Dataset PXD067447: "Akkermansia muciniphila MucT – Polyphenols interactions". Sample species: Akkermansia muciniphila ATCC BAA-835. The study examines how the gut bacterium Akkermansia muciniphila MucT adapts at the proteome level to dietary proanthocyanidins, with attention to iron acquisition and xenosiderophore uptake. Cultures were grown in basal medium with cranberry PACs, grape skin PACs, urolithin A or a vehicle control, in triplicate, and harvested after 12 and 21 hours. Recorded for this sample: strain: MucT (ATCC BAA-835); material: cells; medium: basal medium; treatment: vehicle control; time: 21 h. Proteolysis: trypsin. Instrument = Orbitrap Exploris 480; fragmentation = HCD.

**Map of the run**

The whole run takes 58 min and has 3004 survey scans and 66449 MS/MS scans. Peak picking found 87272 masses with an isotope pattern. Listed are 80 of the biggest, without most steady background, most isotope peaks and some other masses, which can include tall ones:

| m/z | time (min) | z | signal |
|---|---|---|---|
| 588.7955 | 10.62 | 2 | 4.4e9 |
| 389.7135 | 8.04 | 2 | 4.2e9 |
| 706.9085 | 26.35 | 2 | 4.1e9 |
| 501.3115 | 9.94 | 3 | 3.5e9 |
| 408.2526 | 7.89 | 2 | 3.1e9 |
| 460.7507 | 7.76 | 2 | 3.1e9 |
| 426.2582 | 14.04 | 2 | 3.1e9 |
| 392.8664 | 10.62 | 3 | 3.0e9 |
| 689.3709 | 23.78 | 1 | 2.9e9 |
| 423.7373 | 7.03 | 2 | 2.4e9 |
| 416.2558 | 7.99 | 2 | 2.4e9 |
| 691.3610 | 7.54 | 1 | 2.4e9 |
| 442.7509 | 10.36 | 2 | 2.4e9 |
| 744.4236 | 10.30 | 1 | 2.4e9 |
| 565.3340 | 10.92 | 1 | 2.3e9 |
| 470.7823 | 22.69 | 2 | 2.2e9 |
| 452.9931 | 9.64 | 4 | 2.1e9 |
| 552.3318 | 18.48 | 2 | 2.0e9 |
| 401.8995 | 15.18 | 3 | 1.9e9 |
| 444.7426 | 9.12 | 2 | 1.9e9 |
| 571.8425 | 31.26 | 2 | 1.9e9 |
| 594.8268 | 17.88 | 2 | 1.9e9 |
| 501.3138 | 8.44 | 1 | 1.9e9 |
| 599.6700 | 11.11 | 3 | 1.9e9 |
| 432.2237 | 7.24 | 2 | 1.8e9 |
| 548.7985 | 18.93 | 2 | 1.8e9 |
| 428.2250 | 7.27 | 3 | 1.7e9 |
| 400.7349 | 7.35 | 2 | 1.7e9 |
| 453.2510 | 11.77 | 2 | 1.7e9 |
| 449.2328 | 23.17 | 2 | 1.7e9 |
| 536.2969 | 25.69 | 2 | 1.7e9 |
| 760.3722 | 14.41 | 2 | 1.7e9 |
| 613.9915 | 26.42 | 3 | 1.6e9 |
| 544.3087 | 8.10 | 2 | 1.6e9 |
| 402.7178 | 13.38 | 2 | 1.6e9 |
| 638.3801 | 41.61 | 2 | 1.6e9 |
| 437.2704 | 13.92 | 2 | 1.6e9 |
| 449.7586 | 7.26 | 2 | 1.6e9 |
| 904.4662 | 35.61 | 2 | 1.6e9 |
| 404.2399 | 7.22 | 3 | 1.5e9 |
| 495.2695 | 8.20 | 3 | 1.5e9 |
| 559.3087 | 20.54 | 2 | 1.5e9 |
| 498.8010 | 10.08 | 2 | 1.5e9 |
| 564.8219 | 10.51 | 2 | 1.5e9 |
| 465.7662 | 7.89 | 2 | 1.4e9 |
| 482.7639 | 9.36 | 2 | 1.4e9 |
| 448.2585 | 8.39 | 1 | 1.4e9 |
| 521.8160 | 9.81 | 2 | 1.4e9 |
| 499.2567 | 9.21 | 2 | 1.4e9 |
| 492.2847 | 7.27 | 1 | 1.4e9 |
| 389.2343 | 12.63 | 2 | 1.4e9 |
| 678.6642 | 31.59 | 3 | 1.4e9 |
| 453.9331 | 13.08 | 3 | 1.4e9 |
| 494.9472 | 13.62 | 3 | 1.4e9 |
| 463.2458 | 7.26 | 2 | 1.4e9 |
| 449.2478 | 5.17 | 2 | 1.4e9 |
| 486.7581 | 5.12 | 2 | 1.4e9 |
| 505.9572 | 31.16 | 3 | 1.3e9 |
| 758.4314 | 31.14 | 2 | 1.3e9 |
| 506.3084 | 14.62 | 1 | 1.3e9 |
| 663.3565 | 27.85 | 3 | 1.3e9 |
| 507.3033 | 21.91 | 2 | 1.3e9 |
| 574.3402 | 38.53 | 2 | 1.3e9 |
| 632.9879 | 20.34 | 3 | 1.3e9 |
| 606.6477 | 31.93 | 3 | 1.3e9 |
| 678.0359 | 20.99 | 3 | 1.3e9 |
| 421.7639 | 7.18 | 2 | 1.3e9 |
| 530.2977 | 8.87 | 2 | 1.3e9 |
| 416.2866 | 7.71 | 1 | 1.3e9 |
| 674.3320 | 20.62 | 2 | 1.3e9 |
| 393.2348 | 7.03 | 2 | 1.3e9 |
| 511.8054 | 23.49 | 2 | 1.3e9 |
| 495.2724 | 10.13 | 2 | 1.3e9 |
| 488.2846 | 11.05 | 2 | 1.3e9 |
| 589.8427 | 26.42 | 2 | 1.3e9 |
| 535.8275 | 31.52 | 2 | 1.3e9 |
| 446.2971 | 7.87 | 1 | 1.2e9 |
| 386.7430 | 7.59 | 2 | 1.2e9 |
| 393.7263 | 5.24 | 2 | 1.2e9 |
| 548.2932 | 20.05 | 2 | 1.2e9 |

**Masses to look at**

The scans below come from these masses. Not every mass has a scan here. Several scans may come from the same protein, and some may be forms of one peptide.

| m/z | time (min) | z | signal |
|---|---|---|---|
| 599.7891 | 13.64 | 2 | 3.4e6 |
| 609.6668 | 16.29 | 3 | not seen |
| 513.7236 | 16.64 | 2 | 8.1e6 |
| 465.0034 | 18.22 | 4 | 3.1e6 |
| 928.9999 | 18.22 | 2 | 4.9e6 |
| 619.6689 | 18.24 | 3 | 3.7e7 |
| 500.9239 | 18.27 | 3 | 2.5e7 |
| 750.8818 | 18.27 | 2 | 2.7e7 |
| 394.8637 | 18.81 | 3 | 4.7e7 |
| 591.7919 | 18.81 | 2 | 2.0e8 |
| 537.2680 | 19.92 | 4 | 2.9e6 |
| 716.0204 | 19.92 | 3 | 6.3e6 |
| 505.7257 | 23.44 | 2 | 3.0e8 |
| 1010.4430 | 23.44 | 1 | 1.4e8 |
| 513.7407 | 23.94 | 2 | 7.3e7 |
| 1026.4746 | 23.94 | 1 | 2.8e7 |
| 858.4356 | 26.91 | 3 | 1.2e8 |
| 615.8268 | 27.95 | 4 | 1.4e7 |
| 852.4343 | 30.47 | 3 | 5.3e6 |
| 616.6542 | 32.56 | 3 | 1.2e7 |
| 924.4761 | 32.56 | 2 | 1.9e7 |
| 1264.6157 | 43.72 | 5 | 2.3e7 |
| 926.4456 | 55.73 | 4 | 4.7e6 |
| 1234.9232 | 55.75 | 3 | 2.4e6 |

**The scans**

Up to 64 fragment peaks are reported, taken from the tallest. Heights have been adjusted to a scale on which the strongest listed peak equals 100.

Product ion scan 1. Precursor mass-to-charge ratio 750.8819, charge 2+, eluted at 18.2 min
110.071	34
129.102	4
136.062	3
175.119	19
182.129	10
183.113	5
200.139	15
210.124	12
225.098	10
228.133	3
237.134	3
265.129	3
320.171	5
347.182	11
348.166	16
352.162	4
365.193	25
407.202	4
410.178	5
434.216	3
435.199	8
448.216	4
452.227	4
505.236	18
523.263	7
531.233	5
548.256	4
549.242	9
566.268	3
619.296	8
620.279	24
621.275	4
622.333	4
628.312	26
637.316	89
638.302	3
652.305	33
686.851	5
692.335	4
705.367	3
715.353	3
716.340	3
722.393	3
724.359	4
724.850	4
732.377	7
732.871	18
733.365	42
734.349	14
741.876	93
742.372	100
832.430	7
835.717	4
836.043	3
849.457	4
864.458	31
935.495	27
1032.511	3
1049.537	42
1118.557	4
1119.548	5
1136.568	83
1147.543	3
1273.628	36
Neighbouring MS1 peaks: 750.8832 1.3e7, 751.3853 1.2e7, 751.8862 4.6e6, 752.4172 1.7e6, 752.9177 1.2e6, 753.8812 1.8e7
Fragment annotation: 175.119 = y(1), 448.216 = y(4), 505.236 = y(5), 652.305 = y(6), 864.458 = y(8), 935.495 = y(9), 1049.537 = y(10), 1136.568 = y(11), 1273.628 = y(12), 686.851 = y(13)²⁺, 228.133 = b(2), 365.193 = b(3), 452.227 = b(4), 566.268 = b(5), 849.457 = b(8), 734.349 = y(7)-NH3, 1032.511 = y(10)-NH3, 1118.557 = y(11)-H2O, 1119.548 = y(11)-NH3, 628.312 = y(12)-H2O²⁺, 210.124 = b(2)-H2O, 347.182 = b(3)-H2O, 348.166 = b(3)-NH3, 434.216 = b(4)-H2O, 435.199 = b(4)-NH3, 548.256 = b(5)-H2O, 549.242 = b(5)-NH3, 619.296 = b(6)-H2O, 620.279 = b(6)-NH3, 732.377 = b(7)-H2O, 733.365 = b(7)-NH3, 832.430 = b(8)-NH3, 200.139 = a(2), 741.876 = precursor-H2O²⁺, 742.372 = precursor-NH3²⁺, 225.098 = internal HS, 237.134 = internal VH, 410.178 = internal HSNA, 110.071 = imm(H)
Suggested sequence: QVHSNAIVFGGTDR, probability 99%

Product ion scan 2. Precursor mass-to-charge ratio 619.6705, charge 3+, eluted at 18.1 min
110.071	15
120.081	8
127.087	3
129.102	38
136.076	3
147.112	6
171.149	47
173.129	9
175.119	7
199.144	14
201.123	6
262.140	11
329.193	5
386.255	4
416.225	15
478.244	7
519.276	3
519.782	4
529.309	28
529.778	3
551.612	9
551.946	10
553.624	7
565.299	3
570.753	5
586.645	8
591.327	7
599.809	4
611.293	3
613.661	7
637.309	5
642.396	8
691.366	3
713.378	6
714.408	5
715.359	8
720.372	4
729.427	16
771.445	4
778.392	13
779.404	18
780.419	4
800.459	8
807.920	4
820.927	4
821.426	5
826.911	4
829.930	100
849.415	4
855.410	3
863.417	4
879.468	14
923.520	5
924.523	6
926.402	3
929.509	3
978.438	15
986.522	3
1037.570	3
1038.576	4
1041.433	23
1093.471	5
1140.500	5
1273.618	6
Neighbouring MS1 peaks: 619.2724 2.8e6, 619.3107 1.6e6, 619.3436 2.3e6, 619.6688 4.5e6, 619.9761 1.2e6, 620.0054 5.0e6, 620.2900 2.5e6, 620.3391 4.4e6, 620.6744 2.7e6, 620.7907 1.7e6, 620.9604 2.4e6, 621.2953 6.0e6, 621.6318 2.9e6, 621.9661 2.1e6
Fragment annotation: 175.119 = y(1), 478.244 = y(4), 591.327 = y(5), 720.372 = y(6), 849.415 = y(7), 1273.618 = y(11), 637.309 = y(11)²⁺, 715.359 = y(12)²⁺, 779.404 = y(13)²⁺, 829.930 = y(14)²⁺, 553.624 = y(14)³⁺, 879.468 = y(15)²⁺, 586.645 = y(15)³⁺, 199.144 = b(2), 820.927 = y(14)-H2O²⁺, 171.149 = a(2), 613.661 = precursor-H2O³⁺, 173.129 = internal VT-CO, 201.123 = internal VT, 821.426 = y(14)-H2O²⁺ isotope
Suggested sequence: VVTKRPPTEEELTAMR, probability 99%

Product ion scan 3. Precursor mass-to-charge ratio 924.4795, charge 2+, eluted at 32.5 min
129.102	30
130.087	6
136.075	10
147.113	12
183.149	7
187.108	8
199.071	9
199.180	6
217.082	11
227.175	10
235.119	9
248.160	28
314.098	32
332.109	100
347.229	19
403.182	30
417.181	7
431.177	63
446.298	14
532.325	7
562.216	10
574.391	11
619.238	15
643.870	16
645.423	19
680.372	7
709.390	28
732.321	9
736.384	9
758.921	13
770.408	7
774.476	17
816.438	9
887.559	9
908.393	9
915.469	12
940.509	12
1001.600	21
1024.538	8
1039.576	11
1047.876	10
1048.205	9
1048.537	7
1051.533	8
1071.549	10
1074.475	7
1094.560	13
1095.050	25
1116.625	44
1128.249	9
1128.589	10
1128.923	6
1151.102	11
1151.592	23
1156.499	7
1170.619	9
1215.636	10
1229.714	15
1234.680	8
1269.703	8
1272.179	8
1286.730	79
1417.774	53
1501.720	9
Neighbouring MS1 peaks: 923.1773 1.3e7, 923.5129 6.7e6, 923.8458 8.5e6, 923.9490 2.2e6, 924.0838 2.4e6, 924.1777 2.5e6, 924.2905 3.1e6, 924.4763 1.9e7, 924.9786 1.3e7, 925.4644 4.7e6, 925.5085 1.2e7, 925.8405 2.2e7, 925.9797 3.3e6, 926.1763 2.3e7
Fragment annotation: 147.113 = y(1), 248.160 = y(2), 347.229 = y(3), 446.298 = y(4), 574.391 = y(5), 645.423 = y(6), 774.476 = y(7), 887.559 = y(8), 1001.600 = y(9), 1116.625 = y(10), 1229.714 = y(11), 1286.730 = y(12), 643.870 = y(12)²⁺, 1417.774 = y(13), 709.390 = y(13)²⁺, 758.921 = y(14)²⁺, 816.438 = y(15)²⁺, 217.082 = b(2), 332.109 = b(3), 431.177 = b(4), 562.216 = b(5), 619.238 = b(6), 732.321 = b(7), 1074.475 = b(10), 1501.720 = b(14), 129.102 = y(1)-H2O, 130.087 = y(1)-NH3, 1269.703 = y(12)-NH3, 199.071 = b(2)-H2O, 314.098 = b(3)-H2O, 403.182 = a(4), 915.469 = precursor-H2O²⁺, 417.181 = internal MGLD
Suggested sequence: DTDVMGLDNLEAKVVTK, probability 99%

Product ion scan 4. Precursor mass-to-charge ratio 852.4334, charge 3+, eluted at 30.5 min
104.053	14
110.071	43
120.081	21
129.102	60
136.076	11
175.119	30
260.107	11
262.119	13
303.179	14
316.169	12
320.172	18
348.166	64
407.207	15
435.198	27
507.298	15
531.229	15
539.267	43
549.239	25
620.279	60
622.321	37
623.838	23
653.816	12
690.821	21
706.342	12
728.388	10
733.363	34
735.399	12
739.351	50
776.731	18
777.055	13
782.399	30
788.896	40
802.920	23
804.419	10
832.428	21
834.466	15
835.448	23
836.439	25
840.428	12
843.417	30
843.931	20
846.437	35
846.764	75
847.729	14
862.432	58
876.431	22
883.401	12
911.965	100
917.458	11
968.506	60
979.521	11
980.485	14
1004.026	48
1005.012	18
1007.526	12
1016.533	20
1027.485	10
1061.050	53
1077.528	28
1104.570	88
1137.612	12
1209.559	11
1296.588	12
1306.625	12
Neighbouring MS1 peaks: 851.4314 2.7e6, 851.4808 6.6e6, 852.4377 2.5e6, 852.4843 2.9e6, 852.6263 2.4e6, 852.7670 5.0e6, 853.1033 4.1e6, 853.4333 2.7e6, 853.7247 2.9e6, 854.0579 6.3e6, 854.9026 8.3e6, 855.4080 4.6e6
Fragment annotation: 175.119 = y(1), 876.431 = y(9), 623.838 = y(12)²⁺, 788.896 = y(16)²⁺, 862.432 = y(17)²⁺, 911.965 = y(18)²⁺, 968.506 = y(19)²⁺, 1004.026 = y(20)²⁺, 1061.050 = y(21)²⁺, 1104.570 = y(22)²⁺, 782.399 = y(23)³⁺, 348.166 = b(3), 435.198 = b(4), 549.239 = b(5), 620.279 = b(6), 733.363 = b(7), 832.428 = b(8), 840.428 = b(16)²⁺, 531.229 = b(5)-H2O, 320.172 = a(3), 260.107 = internal QM, 262.119 = internal FGG, 104.053 = imm(M), 110.071 = imm(H), 120.081 = imm(F)
Suggested sequence: (-17.03)-QVHSNAIVFGGTDRTLGIGAGQMSR, probability 90%

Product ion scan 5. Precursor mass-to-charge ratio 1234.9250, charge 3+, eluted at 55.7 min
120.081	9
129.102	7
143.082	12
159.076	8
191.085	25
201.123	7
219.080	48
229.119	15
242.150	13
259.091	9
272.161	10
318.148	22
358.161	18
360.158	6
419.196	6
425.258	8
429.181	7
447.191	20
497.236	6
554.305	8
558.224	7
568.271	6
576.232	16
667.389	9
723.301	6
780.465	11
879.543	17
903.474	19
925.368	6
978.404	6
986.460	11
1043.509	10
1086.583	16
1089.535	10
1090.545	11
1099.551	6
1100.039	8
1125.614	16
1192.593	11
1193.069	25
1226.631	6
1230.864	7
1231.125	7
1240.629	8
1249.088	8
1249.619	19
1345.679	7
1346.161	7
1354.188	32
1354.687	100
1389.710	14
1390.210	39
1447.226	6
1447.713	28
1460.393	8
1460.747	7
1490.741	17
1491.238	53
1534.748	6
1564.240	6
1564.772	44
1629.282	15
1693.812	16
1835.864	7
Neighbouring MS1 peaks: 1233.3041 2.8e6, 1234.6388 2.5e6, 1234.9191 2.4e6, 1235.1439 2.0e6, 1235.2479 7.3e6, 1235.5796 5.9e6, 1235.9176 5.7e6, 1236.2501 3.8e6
Fragment annotation: 425.258 = y(3), 554.305 = y(4), 667.389 = y(5), 780.465 = y(6), 879.543 = y(7), 1125.614 = y(9), 1240.629 = y(10), 1534.748 = y(12), 986.460 = y(16)²⁺, 1099.551 = y(18)²⁺, 1192.593 = y(20)²⁺, 1354.188 = y(23)²⁺, 1389.710 = y(24)²⁺, 1447.226 = y(25)²⁺, 1490.741 = y(26)²⁺, 1564.240 = y(27)²⁺, 219.080 = b(2), 318.148 = b(3), 447.191 = b(4), 576.232 = b(5), 723.301 = b(6), 925.368 = b(8), 1090.545 = y(18)-H2O²⁺, 1345.679 = y(23)-NH3²⁺, 429.181 = b(4)-H2O, 558.224 = b(5)-H2O, 978.404 = b(9)-H2O, 191.085 = a(2), 419.196 = a(4), 358.161 = internal VEE, 360.158 = internal MVE, 120.081 = imm(F), 1354.687 = y(23)²⁺ isotope, 1390.210 = y(24)²⁺ isotope, 1491.238 = y(26)²⁺ isotope
Suggested sequence: SMVEEFSDAPILGELIHGQDYMDMDVLLERLH, probability 99%

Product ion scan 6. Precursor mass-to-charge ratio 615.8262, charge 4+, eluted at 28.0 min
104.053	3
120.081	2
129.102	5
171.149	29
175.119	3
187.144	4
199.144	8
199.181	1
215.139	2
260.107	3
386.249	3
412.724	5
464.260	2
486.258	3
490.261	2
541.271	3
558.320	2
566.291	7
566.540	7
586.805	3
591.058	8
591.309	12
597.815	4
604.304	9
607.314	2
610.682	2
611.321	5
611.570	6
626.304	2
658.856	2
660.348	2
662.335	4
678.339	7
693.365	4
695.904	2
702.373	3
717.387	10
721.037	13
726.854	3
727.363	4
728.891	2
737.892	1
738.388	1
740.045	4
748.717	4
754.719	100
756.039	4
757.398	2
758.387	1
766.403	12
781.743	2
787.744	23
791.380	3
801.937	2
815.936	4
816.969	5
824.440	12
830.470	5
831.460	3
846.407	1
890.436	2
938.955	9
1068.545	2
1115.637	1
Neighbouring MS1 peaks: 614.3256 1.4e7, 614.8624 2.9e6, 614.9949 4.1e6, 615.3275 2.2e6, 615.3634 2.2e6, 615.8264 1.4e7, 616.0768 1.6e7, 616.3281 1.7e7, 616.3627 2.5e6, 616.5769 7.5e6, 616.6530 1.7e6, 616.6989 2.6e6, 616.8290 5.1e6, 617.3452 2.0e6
Compared with scan 2, this peptide measures about 603.29 Da heavier. Recurring here: scan 2's b(2) and y(1). Moved by the same mass, divided by the ion's charge: that scan's y(11)²⁺ to 938.955 (y(15)²⁺ here), y(14)³⁺ to 754.719 (y(18)³⁺ here), y(15)³⁺ to 787.744 (y(19)³⁺ here).
Fragment annotation: 175.119 = y(1), 541.271 = y(8)²⁺, 597.815 = y(9)²⁺, 662.335 = y(10)²⁺, 726.854 = y(11)²⁺, 791.380 = y(12)²⁺, 890.436 = y(14)²⁺, 938.955 = y(15)²⁺, 626.304 = y(15)³⁺, 678.339 = y(16)³⁺, 721.037 = y(17)³⁺, 754.719 = y(18)³⁺, 566.291 = y(18)⁴⁺, 787.744 = y(19)³⁺, 591.058 = y(19)⁴⁺, 199.144 = b(2), 171.149 = a(2), 611.321 = precursor-H2O⁴⁺, 611.570 = precursor-NH3⁴⁺, 187.144 = internal LT-CO, 215.139 = internal LT, 386.249 = internal TKR, 104.053 = imm(M), 120.081 = imm(F), 566.540 = y(18)⁴⁺ isotope, 591.309 = y(19)⁴⁺ isotope
Suggested sequence: VVTKRPPTEEELTAMRFNWR, probability 99%
Probable second peptide in the scan: AAAHLPRVDAIGGSSAGVIINSEVR [z=4] - 464.260 = b(5), 490.261 = y(4), 604.304 = y(5), 717.387 = y(6), 830.470 = y(7), 1115.637 = b(11)

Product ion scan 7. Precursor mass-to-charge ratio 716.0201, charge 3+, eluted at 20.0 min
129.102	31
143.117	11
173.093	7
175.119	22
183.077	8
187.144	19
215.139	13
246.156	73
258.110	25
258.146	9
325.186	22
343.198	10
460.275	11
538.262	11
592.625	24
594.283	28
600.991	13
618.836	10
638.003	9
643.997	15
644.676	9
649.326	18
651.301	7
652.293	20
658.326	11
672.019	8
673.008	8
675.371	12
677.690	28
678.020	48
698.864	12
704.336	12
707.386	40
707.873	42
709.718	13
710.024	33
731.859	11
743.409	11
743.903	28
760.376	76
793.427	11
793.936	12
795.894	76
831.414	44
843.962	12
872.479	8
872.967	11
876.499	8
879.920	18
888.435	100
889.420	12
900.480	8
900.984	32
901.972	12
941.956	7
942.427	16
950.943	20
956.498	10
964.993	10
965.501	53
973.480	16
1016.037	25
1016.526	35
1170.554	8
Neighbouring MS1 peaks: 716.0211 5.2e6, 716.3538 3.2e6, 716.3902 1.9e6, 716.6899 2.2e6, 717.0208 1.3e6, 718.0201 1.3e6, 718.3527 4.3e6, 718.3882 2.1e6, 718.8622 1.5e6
Fragment annotation: 175.119 = y(1), 246.156 = y(2), 760.376 = y(6), 594.283 = y(11)²⁺, 658.326 = y(12)²⁺, 731.859 = y(13)²⁺, 795.894 = y(15)²⁺, 888.435 = y(17)²⁺, 973.480 = y(19)²⁺, 673.008 = y(20)³⁺, 258.110 = b(3), 831.414 = b(9), 950.943 = b(19)²⁺, 1170.554 = y(11)-NH3, 649.326 = y(12)-H2O²⁺, 879.920 = y(17)-NH3²⁺, 964.993 = y(19)-NH3²⁺, 183.077 = b(2)-H2O, 538.262 = b(6)-H2O, 941.956 = b(19)-H2O²⁺, 942.427 = b(19)-NH3²⁺, 173.093 = a(2), 710.024 = precursor-H2O³⁺
Suggested sequence: EAGINAAGFKPVACGDRQDAR, probability 99%

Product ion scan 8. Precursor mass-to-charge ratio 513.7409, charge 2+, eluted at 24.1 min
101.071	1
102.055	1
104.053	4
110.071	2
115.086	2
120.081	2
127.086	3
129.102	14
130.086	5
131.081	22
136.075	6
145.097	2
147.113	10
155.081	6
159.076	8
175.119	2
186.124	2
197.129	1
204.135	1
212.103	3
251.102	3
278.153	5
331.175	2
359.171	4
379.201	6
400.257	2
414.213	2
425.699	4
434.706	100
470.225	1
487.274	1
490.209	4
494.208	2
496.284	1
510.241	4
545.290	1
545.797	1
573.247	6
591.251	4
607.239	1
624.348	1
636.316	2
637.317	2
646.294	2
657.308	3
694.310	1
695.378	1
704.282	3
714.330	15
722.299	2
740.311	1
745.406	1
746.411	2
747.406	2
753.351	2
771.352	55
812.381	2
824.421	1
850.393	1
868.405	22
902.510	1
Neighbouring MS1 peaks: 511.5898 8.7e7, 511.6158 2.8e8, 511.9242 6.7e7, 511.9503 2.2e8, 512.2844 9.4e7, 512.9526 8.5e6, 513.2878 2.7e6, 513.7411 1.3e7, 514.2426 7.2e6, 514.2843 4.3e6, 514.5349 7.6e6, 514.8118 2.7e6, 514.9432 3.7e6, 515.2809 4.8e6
Fragment annotation: 147.113 = y(1), 278.153 = y(2), 379.201 = y(3), 510.241 = y(4), 657.308 = y(5), 714.330 = y(6), 771.352 = y(7), 868.405 = y(8), 434.706 = y(8)²⁺, 470.225 = y(9)²⁺, 159.076 = b(2), 129.102 = y(1)-H2O, 130.086 = y(1)-NH3, 850.393 = y(8)-H2O, 425.699 = y(8)-H2O²⁺, 131.081 = a(2), 127.086 = internal PG-CO, 155.081 = internal PG, 212.103 = internal PGG, 359.171 = internal PGGF, 490.209 = internal PGGFM, 104.053 = imm(M), 120.081 = imm(F)
Suggested sequence: SAPGGFMTMK, probability 99%

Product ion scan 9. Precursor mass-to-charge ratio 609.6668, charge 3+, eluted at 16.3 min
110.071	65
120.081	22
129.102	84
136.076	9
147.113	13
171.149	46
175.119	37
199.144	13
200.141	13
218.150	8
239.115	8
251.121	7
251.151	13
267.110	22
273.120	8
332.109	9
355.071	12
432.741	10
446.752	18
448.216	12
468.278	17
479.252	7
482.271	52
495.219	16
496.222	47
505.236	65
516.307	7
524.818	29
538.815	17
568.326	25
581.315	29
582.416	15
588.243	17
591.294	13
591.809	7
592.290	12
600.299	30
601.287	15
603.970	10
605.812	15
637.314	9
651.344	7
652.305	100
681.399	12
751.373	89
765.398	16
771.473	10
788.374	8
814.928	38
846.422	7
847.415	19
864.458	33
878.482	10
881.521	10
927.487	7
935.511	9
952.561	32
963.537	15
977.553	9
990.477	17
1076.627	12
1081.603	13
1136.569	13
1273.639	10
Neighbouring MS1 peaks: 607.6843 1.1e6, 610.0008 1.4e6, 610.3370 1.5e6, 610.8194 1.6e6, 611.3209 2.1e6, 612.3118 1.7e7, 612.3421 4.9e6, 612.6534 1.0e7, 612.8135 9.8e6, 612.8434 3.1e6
Compared with scan 1, this peptide measures about 326.23 Da heavier. Shared peaks include that scan's y(1), y(4), y(5), y(6), y(8), y(11) and y(12).
Fragment annotation: 175.119 = y(1), 448.216 = y(4), 505.236 = y(5), 652.305 = y(6), 751.373 = y(7), 864.458 = y(8), 1136.569 = y(11), 1273.639 = y(12), 637.314 = y(12)²⁺, 814.928 = y(15)²⁺, 199.144 = b(2), 446.752 = b(8)²⁺, 963.537 = b(9), 482.271 = b(9)²⁺, 1076.627 = b(10), 538.815 = b(10)²⁺, 273.120 = y(2)-NH3, 171.149 = a(2), 110.071 = imm(H), 120.081 = imm(F)
Suggested sequence: VVKQVHSNAIVFGGTDR, probability 99%
Probable second peptide in the scan: HEASILPGPAAR [z=2] - 267.110 = b(2), 651.344 = b(6), 681.399 = y(7), 881.521 = y(9), 952.561 = y(10), 1081.603 = y(11)

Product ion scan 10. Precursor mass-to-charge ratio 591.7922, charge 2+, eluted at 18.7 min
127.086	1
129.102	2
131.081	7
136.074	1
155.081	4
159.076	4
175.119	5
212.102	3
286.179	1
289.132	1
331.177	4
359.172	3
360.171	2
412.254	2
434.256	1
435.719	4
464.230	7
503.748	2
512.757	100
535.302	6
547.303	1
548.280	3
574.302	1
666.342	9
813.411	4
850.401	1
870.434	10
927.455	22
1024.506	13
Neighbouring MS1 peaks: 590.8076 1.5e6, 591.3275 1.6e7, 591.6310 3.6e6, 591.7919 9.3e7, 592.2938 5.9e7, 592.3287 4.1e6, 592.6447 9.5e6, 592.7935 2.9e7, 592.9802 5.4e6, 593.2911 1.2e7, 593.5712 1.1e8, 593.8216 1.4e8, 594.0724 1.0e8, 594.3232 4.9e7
Against scan 8, the neutral mass is about 156.10 Da heavier. Recurring here: scan 8's b(2). Moved by the same mass: scan 8's y(2) to 434.256 (y(3) here), y(3) to 535.302 (y(4) here), y(4) to 666.342 (y(5) here), y(5) to 813.411 (y(6) here), y(6) to 870.434 (y(7) here).
Fragment annotation: 175.119 = y(1), 434.256 = y(3), 535.302 = y(4), 666.342 = y(5), 813.411 = y(6), 870.434 = y(7), 435.719 = y(7)²⁺, 927.455 = y(8), 464.230 = y(8)²⁺, 1024.506 = y(9), 512.757 = y(9)²⁺, 548.280 = y(10)²⁺, 159.076 = b(2), 503.748 = y(9)-H2O²⁺, 131.081 = a(2), 127.086 = internal PG-CO, 155.081 = internal PG, 212.102 = internal PGG, 359.172 = internal PGGF
Suggested sequence: SAPGGFMTMKR, probability 99%

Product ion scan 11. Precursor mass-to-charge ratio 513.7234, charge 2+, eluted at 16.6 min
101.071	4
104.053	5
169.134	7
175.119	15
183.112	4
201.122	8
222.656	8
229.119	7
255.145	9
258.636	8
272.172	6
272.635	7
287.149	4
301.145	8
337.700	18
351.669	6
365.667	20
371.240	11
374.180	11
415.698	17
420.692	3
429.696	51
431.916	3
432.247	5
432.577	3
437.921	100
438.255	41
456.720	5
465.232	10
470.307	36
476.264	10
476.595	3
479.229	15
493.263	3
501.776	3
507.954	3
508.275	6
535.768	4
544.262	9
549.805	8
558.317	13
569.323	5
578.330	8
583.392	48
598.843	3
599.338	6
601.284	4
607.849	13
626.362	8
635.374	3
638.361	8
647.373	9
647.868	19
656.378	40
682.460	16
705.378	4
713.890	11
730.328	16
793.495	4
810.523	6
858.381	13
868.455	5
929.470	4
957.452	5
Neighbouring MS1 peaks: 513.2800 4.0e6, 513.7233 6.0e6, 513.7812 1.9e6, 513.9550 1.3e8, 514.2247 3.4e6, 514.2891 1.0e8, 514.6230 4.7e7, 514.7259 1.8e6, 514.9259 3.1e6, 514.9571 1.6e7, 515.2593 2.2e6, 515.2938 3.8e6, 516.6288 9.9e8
Fragment annotation: 104.053 = imm(M)
Suggested sequence: MNTEAWM(+15.99)K, probability 50%; else M(+15.99)NTEAWMK, probability 10%
Localization is not certain.
Probable second peptide in the scan: SRYHGEQVLVVPR [z=3] - 175.119 = y(1), 272.172 = y(2), 371.240 = y(3), 470.307 = y(4), 544.262 = b(4), 583.392 = y(5), 601.284 = b(5), 682.460 = y(6), 730.328 = b(6), 810.523 = y(7), 858.381 = b(7), 957.452 = b(8)

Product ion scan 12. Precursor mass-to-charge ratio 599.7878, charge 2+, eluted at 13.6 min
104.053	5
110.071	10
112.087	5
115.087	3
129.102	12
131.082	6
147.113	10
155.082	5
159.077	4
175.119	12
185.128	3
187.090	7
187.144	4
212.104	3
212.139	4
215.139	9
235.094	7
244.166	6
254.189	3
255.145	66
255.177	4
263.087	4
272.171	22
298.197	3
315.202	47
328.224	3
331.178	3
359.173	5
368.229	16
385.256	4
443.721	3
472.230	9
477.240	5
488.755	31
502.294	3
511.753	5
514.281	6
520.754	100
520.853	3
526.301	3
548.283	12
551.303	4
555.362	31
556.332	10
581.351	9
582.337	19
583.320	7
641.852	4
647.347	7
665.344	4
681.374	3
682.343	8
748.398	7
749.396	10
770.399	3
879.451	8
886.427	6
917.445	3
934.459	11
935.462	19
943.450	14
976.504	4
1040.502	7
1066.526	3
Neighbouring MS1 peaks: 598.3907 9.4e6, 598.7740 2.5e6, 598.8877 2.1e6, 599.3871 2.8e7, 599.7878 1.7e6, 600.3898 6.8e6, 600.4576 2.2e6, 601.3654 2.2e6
Relative to scan 10, this peptide measures about 15.99 Da heavier. The peaks in common include scan 10's b(2) and y(1). Shifted by that mass, divided by the ion's charge: scan 10's y(4) to 551.303, y(5) to 682.343, y(7) to 886.427, y(7)²⁺ to 443.721, y(8) to 943.450.
Fragment annotation: 175.119 = y(1), 551.303 = y(4), 682.343 = y(5), 886.427 = y(7), 443.721 = y(7)²⁺, 943.450 = y(8), 472.230 = y(8)²⁺, 1040.502 = y(9), 520.754 = y(9)²⁺, 159.077 = b(2), 879.451 = y(8)-CH4SO, 976.504 = y(9)-CH4SO, 488.755 = y(9)-CH4SO²⁺, 511.753 = y(9)-H2O²⁺, 131.082 = a(2), 212.104 = internal PGG, 359.173 = internal PGGF, 104.053 = imm(M), 112.087 = imm(R-NH3)
Suggested sequence: SAPGGFMTM(+15.99)KR, probability 95%; else SAPGGFM(+15.99)TMKR, probability 5%
Localization is not certain.
Probable second peptide in the scan: MMGETVAGSASR [z=2] - 263.087 = b(2), 477.240 = y(5), 548.283 = y(6), 647.347 = y(7), 748.398 = y(8), 934.459 = y(10)

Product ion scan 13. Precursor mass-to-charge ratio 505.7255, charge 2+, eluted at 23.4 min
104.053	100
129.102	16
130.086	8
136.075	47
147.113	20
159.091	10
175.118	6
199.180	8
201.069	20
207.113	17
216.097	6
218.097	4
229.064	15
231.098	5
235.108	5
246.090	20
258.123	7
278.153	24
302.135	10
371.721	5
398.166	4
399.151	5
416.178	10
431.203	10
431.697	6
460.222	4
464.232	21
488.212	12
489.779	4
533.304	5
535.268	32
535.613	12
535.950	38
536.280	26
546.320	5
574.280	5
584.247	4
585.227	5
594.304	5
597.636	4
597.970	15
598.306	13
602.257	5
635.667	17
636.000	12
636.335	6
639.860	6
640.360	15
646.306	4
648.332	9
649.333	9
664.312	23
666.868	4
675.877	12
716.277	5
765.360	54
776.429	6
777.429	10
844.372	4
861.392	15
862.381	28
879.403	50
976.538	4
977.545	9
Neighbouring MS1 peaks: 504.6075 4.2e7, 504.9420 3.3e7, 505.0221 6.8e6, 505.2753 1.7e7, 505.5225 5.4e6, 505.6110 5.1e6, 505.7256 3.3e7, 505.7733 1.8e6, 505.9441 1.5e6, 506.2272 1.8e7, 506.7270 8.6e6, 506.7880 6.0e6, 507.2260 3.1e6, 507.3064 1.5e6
Fragment annotation: 147.113 = y(1), 278.153 = y(2), 464.232 = y(3), 535.268 = y(4), 664.312 = y(5), 765.360 = y(6), 879.403 = y(7), 246.090 = b(2), 129.102 = y(1)-H2O, 130.086 = y(1)-NH3, 646.306 = y(5)-H2O, 861.392 = y(7)-H2O, 862.381 = y(7)-NH3, 431.203 = y(7)-H2O²⁺, 229.064 = b(2)-NH3, 716.277 = b(6)-NH3, 218.097 = a(2), 216.097 = internal NT, 231.098 = internal TE, 258.123 = internal AW, 302.135 = internal TEA, 416.178 = internal NTEA, 488.212 = internal TEAW, 104.053 = imm(M), 159.091 = imm(W)
Suggested sequence: MNTEAWMK, probability 99%
Probable second peptide in the scan: YASTLSIKDSLSAR [z=3] - 175.118 = y(1), 235.108 = b(2), 533.304 = y(5), 648.332 = y(6), 776.429 = y(7), 976.538 = y(9)

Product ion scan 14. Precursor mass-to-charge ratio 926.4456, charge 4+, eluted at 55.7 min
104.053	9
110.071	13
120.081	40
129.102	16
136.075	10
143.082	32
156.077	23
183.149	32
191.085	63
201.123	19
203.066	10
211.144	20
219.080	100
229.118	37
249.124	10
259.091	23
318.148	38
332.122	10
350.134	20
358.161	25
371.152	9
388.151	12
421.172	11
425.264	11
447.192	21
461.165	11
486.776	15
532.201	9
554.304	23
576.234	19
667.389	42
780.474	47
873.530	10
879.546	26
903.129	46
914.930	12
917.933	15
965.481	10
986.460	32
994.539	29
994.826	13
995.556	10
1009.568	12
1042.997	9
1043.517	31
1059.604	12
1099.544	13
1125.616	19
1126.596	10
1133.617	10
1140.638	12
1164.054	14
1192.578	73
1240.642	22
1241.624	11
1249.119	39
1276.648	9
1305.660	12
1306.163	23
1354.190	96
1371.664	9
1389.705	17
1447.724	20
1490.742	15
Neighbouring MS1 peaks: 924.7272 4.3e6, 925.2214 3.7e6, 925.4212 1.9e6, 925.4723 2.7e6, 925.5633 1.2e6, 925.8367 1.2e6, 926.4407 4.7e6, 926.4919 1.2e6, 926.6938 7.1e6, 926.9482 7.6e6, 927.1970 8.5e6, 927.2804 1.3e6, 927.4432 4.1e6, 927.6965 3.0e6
Same neutral mass as scan 5, in a different charge state and at about the same time. Shared peaks include scan 5's y(9), y(10), y(16)²⁺, y(18)²⁺, y(20)²⁺, y(23)²⁺, y(24)²⁺ and y(26)²⁺.
Fragment annotation: 156.077 = y(1), 425.264 = y(3), 554.304 = y(4), 667.389 = y(5), 780.474 = y(6), 879.546 = y(7), 1125.616 = y(9), 1240.642 = y(10), 1371.664 = y(11), 917.933 = y(15)²⁺, 986.460 = y(16)²⁺, 1042.997 = y(17)²⁺, 1099.544 = y(18)²⁺, 1164.054 = y(19)²⁺, 1192.578 = y(20)²⁺, 1249.119 = y(21)²⁺, 1305.660 = y(22)²⁺, 1354.190 = y(23)²⁺, 903.129 = y(23)³⁺, 1389.705 = y(24)²⁺, 1490.742 = y(26)²⁺, 219.080 = b(2), 318.148 = b(3), 447.192 = b(4), 576.234 = b(5), 191.085 = a(2), 183.149 = internal PI-CO, 201.123 = internal VE-CO, 203.066 = internal SD, 211.144 = internal PI, 229.118 = internal VE, 259.091 = internal EE, 350.134 = internal FSD, 358.161 = internal VEE, 421.172 = internal FSDA, 104.053 = imm(M), 110.071 = imm(H), 120.081 = imm(F), 136.075 = imm(Y), 1306.163 = y(22)²⁺ isotope
Suggested sequence: SMVEEFSDAPILGELIHGQDYMDMDVLLERLH, probability 99%

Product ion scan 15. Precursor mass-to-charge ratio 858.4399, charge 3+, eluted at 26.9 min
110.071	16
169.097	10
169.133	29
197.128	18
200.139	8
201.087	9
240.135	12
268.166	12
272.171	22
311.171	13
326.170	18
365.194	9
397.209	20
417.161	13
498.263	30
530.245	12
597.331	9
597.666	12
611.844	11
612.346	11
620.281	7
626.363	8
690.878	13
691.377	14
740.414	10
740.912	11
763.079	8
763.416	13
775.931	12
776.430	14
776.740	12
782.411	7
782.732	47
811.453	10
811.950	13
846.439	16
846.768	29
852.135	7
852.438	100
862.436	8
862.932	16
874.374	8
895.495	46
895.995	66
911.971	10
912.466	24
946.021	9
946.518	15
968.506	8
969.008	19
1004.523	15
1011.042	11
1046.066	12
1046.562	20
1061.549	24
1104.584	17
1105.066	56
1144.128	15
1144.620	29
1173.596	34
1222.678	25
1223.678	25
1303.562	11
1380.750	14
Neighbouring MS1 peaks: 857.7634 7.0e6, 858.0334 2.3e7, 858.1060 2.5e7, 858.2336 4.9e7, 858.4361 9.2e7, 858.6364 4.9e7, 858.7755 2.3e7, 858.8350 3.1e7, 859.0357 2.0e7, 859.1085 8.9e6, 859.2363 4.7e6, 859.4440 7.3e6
Fragment annotation: 862.932 = y(17)²⁺, 912.466 = y(18)²⁺, 969.008 = y(19)²⁺, 1004.523 = y(20)²⁺, 1061.549 = y(21)²⁺, 1105.066 = y(22)²⁺, 1173.596 = y(23)²⁺, 782.732 = y(23)³⁺, 365.194 = b(3), 620.281 = b(6)-NH3, 200.139 = a(2), 852.438 = precursor-H2O³⁺, 110.071 = imm(H)
Suggested sequence: QVHSNAIVFGGTDRTLGIGAGQ(+0.98)MSR, probability 65%; else QVHSN(+0.98)AIVFGGTDRTLGIGAGQMSR, probability 10%

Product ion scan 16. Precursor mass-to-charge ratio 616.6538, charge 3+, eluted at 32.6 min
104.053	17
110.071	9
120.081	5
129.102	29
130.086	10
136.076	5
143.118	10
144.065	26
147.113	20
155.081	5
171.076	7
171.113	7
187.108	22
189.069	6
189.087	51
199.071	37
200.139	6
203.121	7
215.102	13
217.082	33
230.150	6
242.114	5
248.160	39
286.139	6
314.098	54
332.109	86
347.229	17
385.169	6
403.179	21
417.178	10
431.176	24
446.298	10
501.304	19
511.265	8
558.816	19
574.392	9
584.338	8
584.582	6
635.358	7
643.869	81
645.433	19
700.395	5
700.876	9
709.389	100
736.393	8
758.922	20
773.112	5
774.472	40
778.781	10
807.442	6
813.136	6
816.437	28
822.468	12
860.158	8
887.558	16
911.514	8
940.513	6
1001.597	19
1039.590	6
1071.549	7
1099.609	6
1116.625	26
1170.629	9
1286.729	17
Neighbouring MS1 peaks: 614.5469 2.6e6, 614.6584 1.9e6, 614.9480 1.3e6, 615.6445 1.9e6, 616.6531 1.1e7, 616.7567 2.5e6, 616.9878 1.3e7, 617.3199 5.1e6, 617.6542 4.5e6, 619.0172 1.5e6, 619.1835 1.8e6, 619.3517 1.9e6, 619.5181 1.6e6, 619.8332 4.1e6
Same neutral mass as scan 3, at another charge and at about the same time. The peaks in common include that scan's y(8), y(9), y(10), y(12), y(12)²⁺, y(13)²⁺, y(14)²⁺ and y(15)²⁺.
Fragment annotation: 147.113 = y(1), 248.160 = y(2), 347.229 = y(3), 446.298 = y(4), 574.392 = y(5), 645.433 = y(6), 774.472 = y(7), 887.558 = y(8), 1001.597 = y(9), 501.304 = y(9)²⁺, 1116.625 = y(10), 558.816 = y(10)²⁺, 1286.729 = y(12), 643.869 = y(12)²⁺, 709.389 = y(13)²⁺, 758.922 = y(14)²⁺, 816.437 = y(15)²⁺, 217.082 = b(2), 332.109 = b(3), 431.176 = b(4), 129.102 = y(1)-H2O, 130.086 = y(1)-NH3, 230.150 = y(2)-H2O, 635.358 = y(12)-NH3²⁺, 700.876 = y(13)-NH3²⁺, 199.071 = b(2)-H2O, 314.098 = b(3)-H2O, 189.087 = a(2), 403.179 = a(4), 143.118 = internal GL-CO, 171.113 = internal GL, 187.108 = internal DV-CO, 189.069 = internal MG, 200.139 = internal AK, 215.102 = internal DV, 286.139 = internal GLD, 417.178 = internal MGLD, 104.053 = imm(M)
Suggested sequence: DTDVMGLDNLEAKVVTK, probability 99%

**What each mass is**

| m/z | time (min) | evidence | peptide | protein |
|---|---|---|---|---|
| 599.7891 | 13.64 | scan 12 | SAPGGFMTM(+15.99)KR (site uncertain) | purH |
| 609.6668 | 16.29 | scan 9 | VVKQVHSNAIVFGGTDR | purH |
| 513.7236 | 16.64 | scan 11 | MNTEAWM(+15.99)K (only a guess) | purH, if the peptide is right |
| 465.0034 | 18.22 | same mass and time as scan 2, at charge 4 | VVTKRPPTEEELTAMR | purH |
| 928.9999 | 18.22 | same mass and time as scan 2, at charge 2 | VVTKRPPTEEELTAMR | purH |
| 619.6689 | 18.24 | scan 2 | VVTKRPPTEEELTAMR | purH |
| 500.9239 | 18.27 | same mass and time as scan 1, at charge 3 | QVHSNAIVFGGTDR | purH |
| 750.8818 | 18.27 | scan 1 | QVHSNAIVFGGTDR | purH |
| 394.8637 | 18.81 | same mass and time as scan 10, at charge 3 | SAPGGFMTMKR | purH |
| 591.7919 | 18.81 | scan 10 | SAPGGFMTMKR | purH |
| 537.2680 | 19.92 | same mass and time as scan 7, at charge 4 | EAGINAAGFKPVACGDRQDAR | bioD |
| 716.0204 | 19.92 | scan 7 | EAGINAAGFKPVACGDRQDAR | bioD |
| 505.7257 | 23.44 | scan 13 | MNTEAWMK | purH |
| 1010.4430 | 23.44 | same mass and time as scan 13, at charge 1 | MNTEAWMK | purH |
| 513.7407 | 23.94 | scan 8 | SAPGGFMTMK | purH |
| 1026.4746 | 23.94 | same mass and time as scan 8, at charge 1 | SAPGGFMTMK | purH |
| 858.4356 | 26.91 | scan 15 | QVHSNAIVFGGTDRTLGIGAGQ(+0.98)MSR (uncertain) | purH, if the peptide is right |
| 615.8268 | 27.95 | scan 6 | VVTKRPPTEEELTAMRFNWR | purH |
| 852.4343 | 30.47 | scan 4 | (-17.03)-QVHSNAIVFGGTDRTLGIGAGQMSR | purH |
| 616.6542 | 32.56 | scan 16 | DTDVMGLDNLEAKVVTK | purH |
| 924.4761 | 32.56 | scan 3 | DTDVMGLDNLEAKVVTK | purH |
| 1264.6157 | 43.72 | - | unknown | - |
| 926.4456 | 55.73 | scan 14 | SMVEEFSDAPILGELIHGQDYMDMDVLLERLH | bioD |
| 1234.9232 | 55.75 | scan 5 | SMVEEFSDAPILGELIHGQDYMDMDVLLERLH | bioD |

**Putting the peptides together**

- Scans 1, 2, 3, 4, 6, 8, 9, 10, 12, 13 and 16: 9 peptides of Bifunctional purine biosynthesis protein PurH (purH, B2URE6). These scans cover residues 349-356 and 365-436 of its 515 residues. Scans 11 and 15 may belong here too.
- Scans 5, 7 and 14: 2 peptides of ATP-dependent dethiobiotin synthetase BioD (bioD, B2UNC5). These scans cover residues 28-48 and 182-213 of its 213 residues.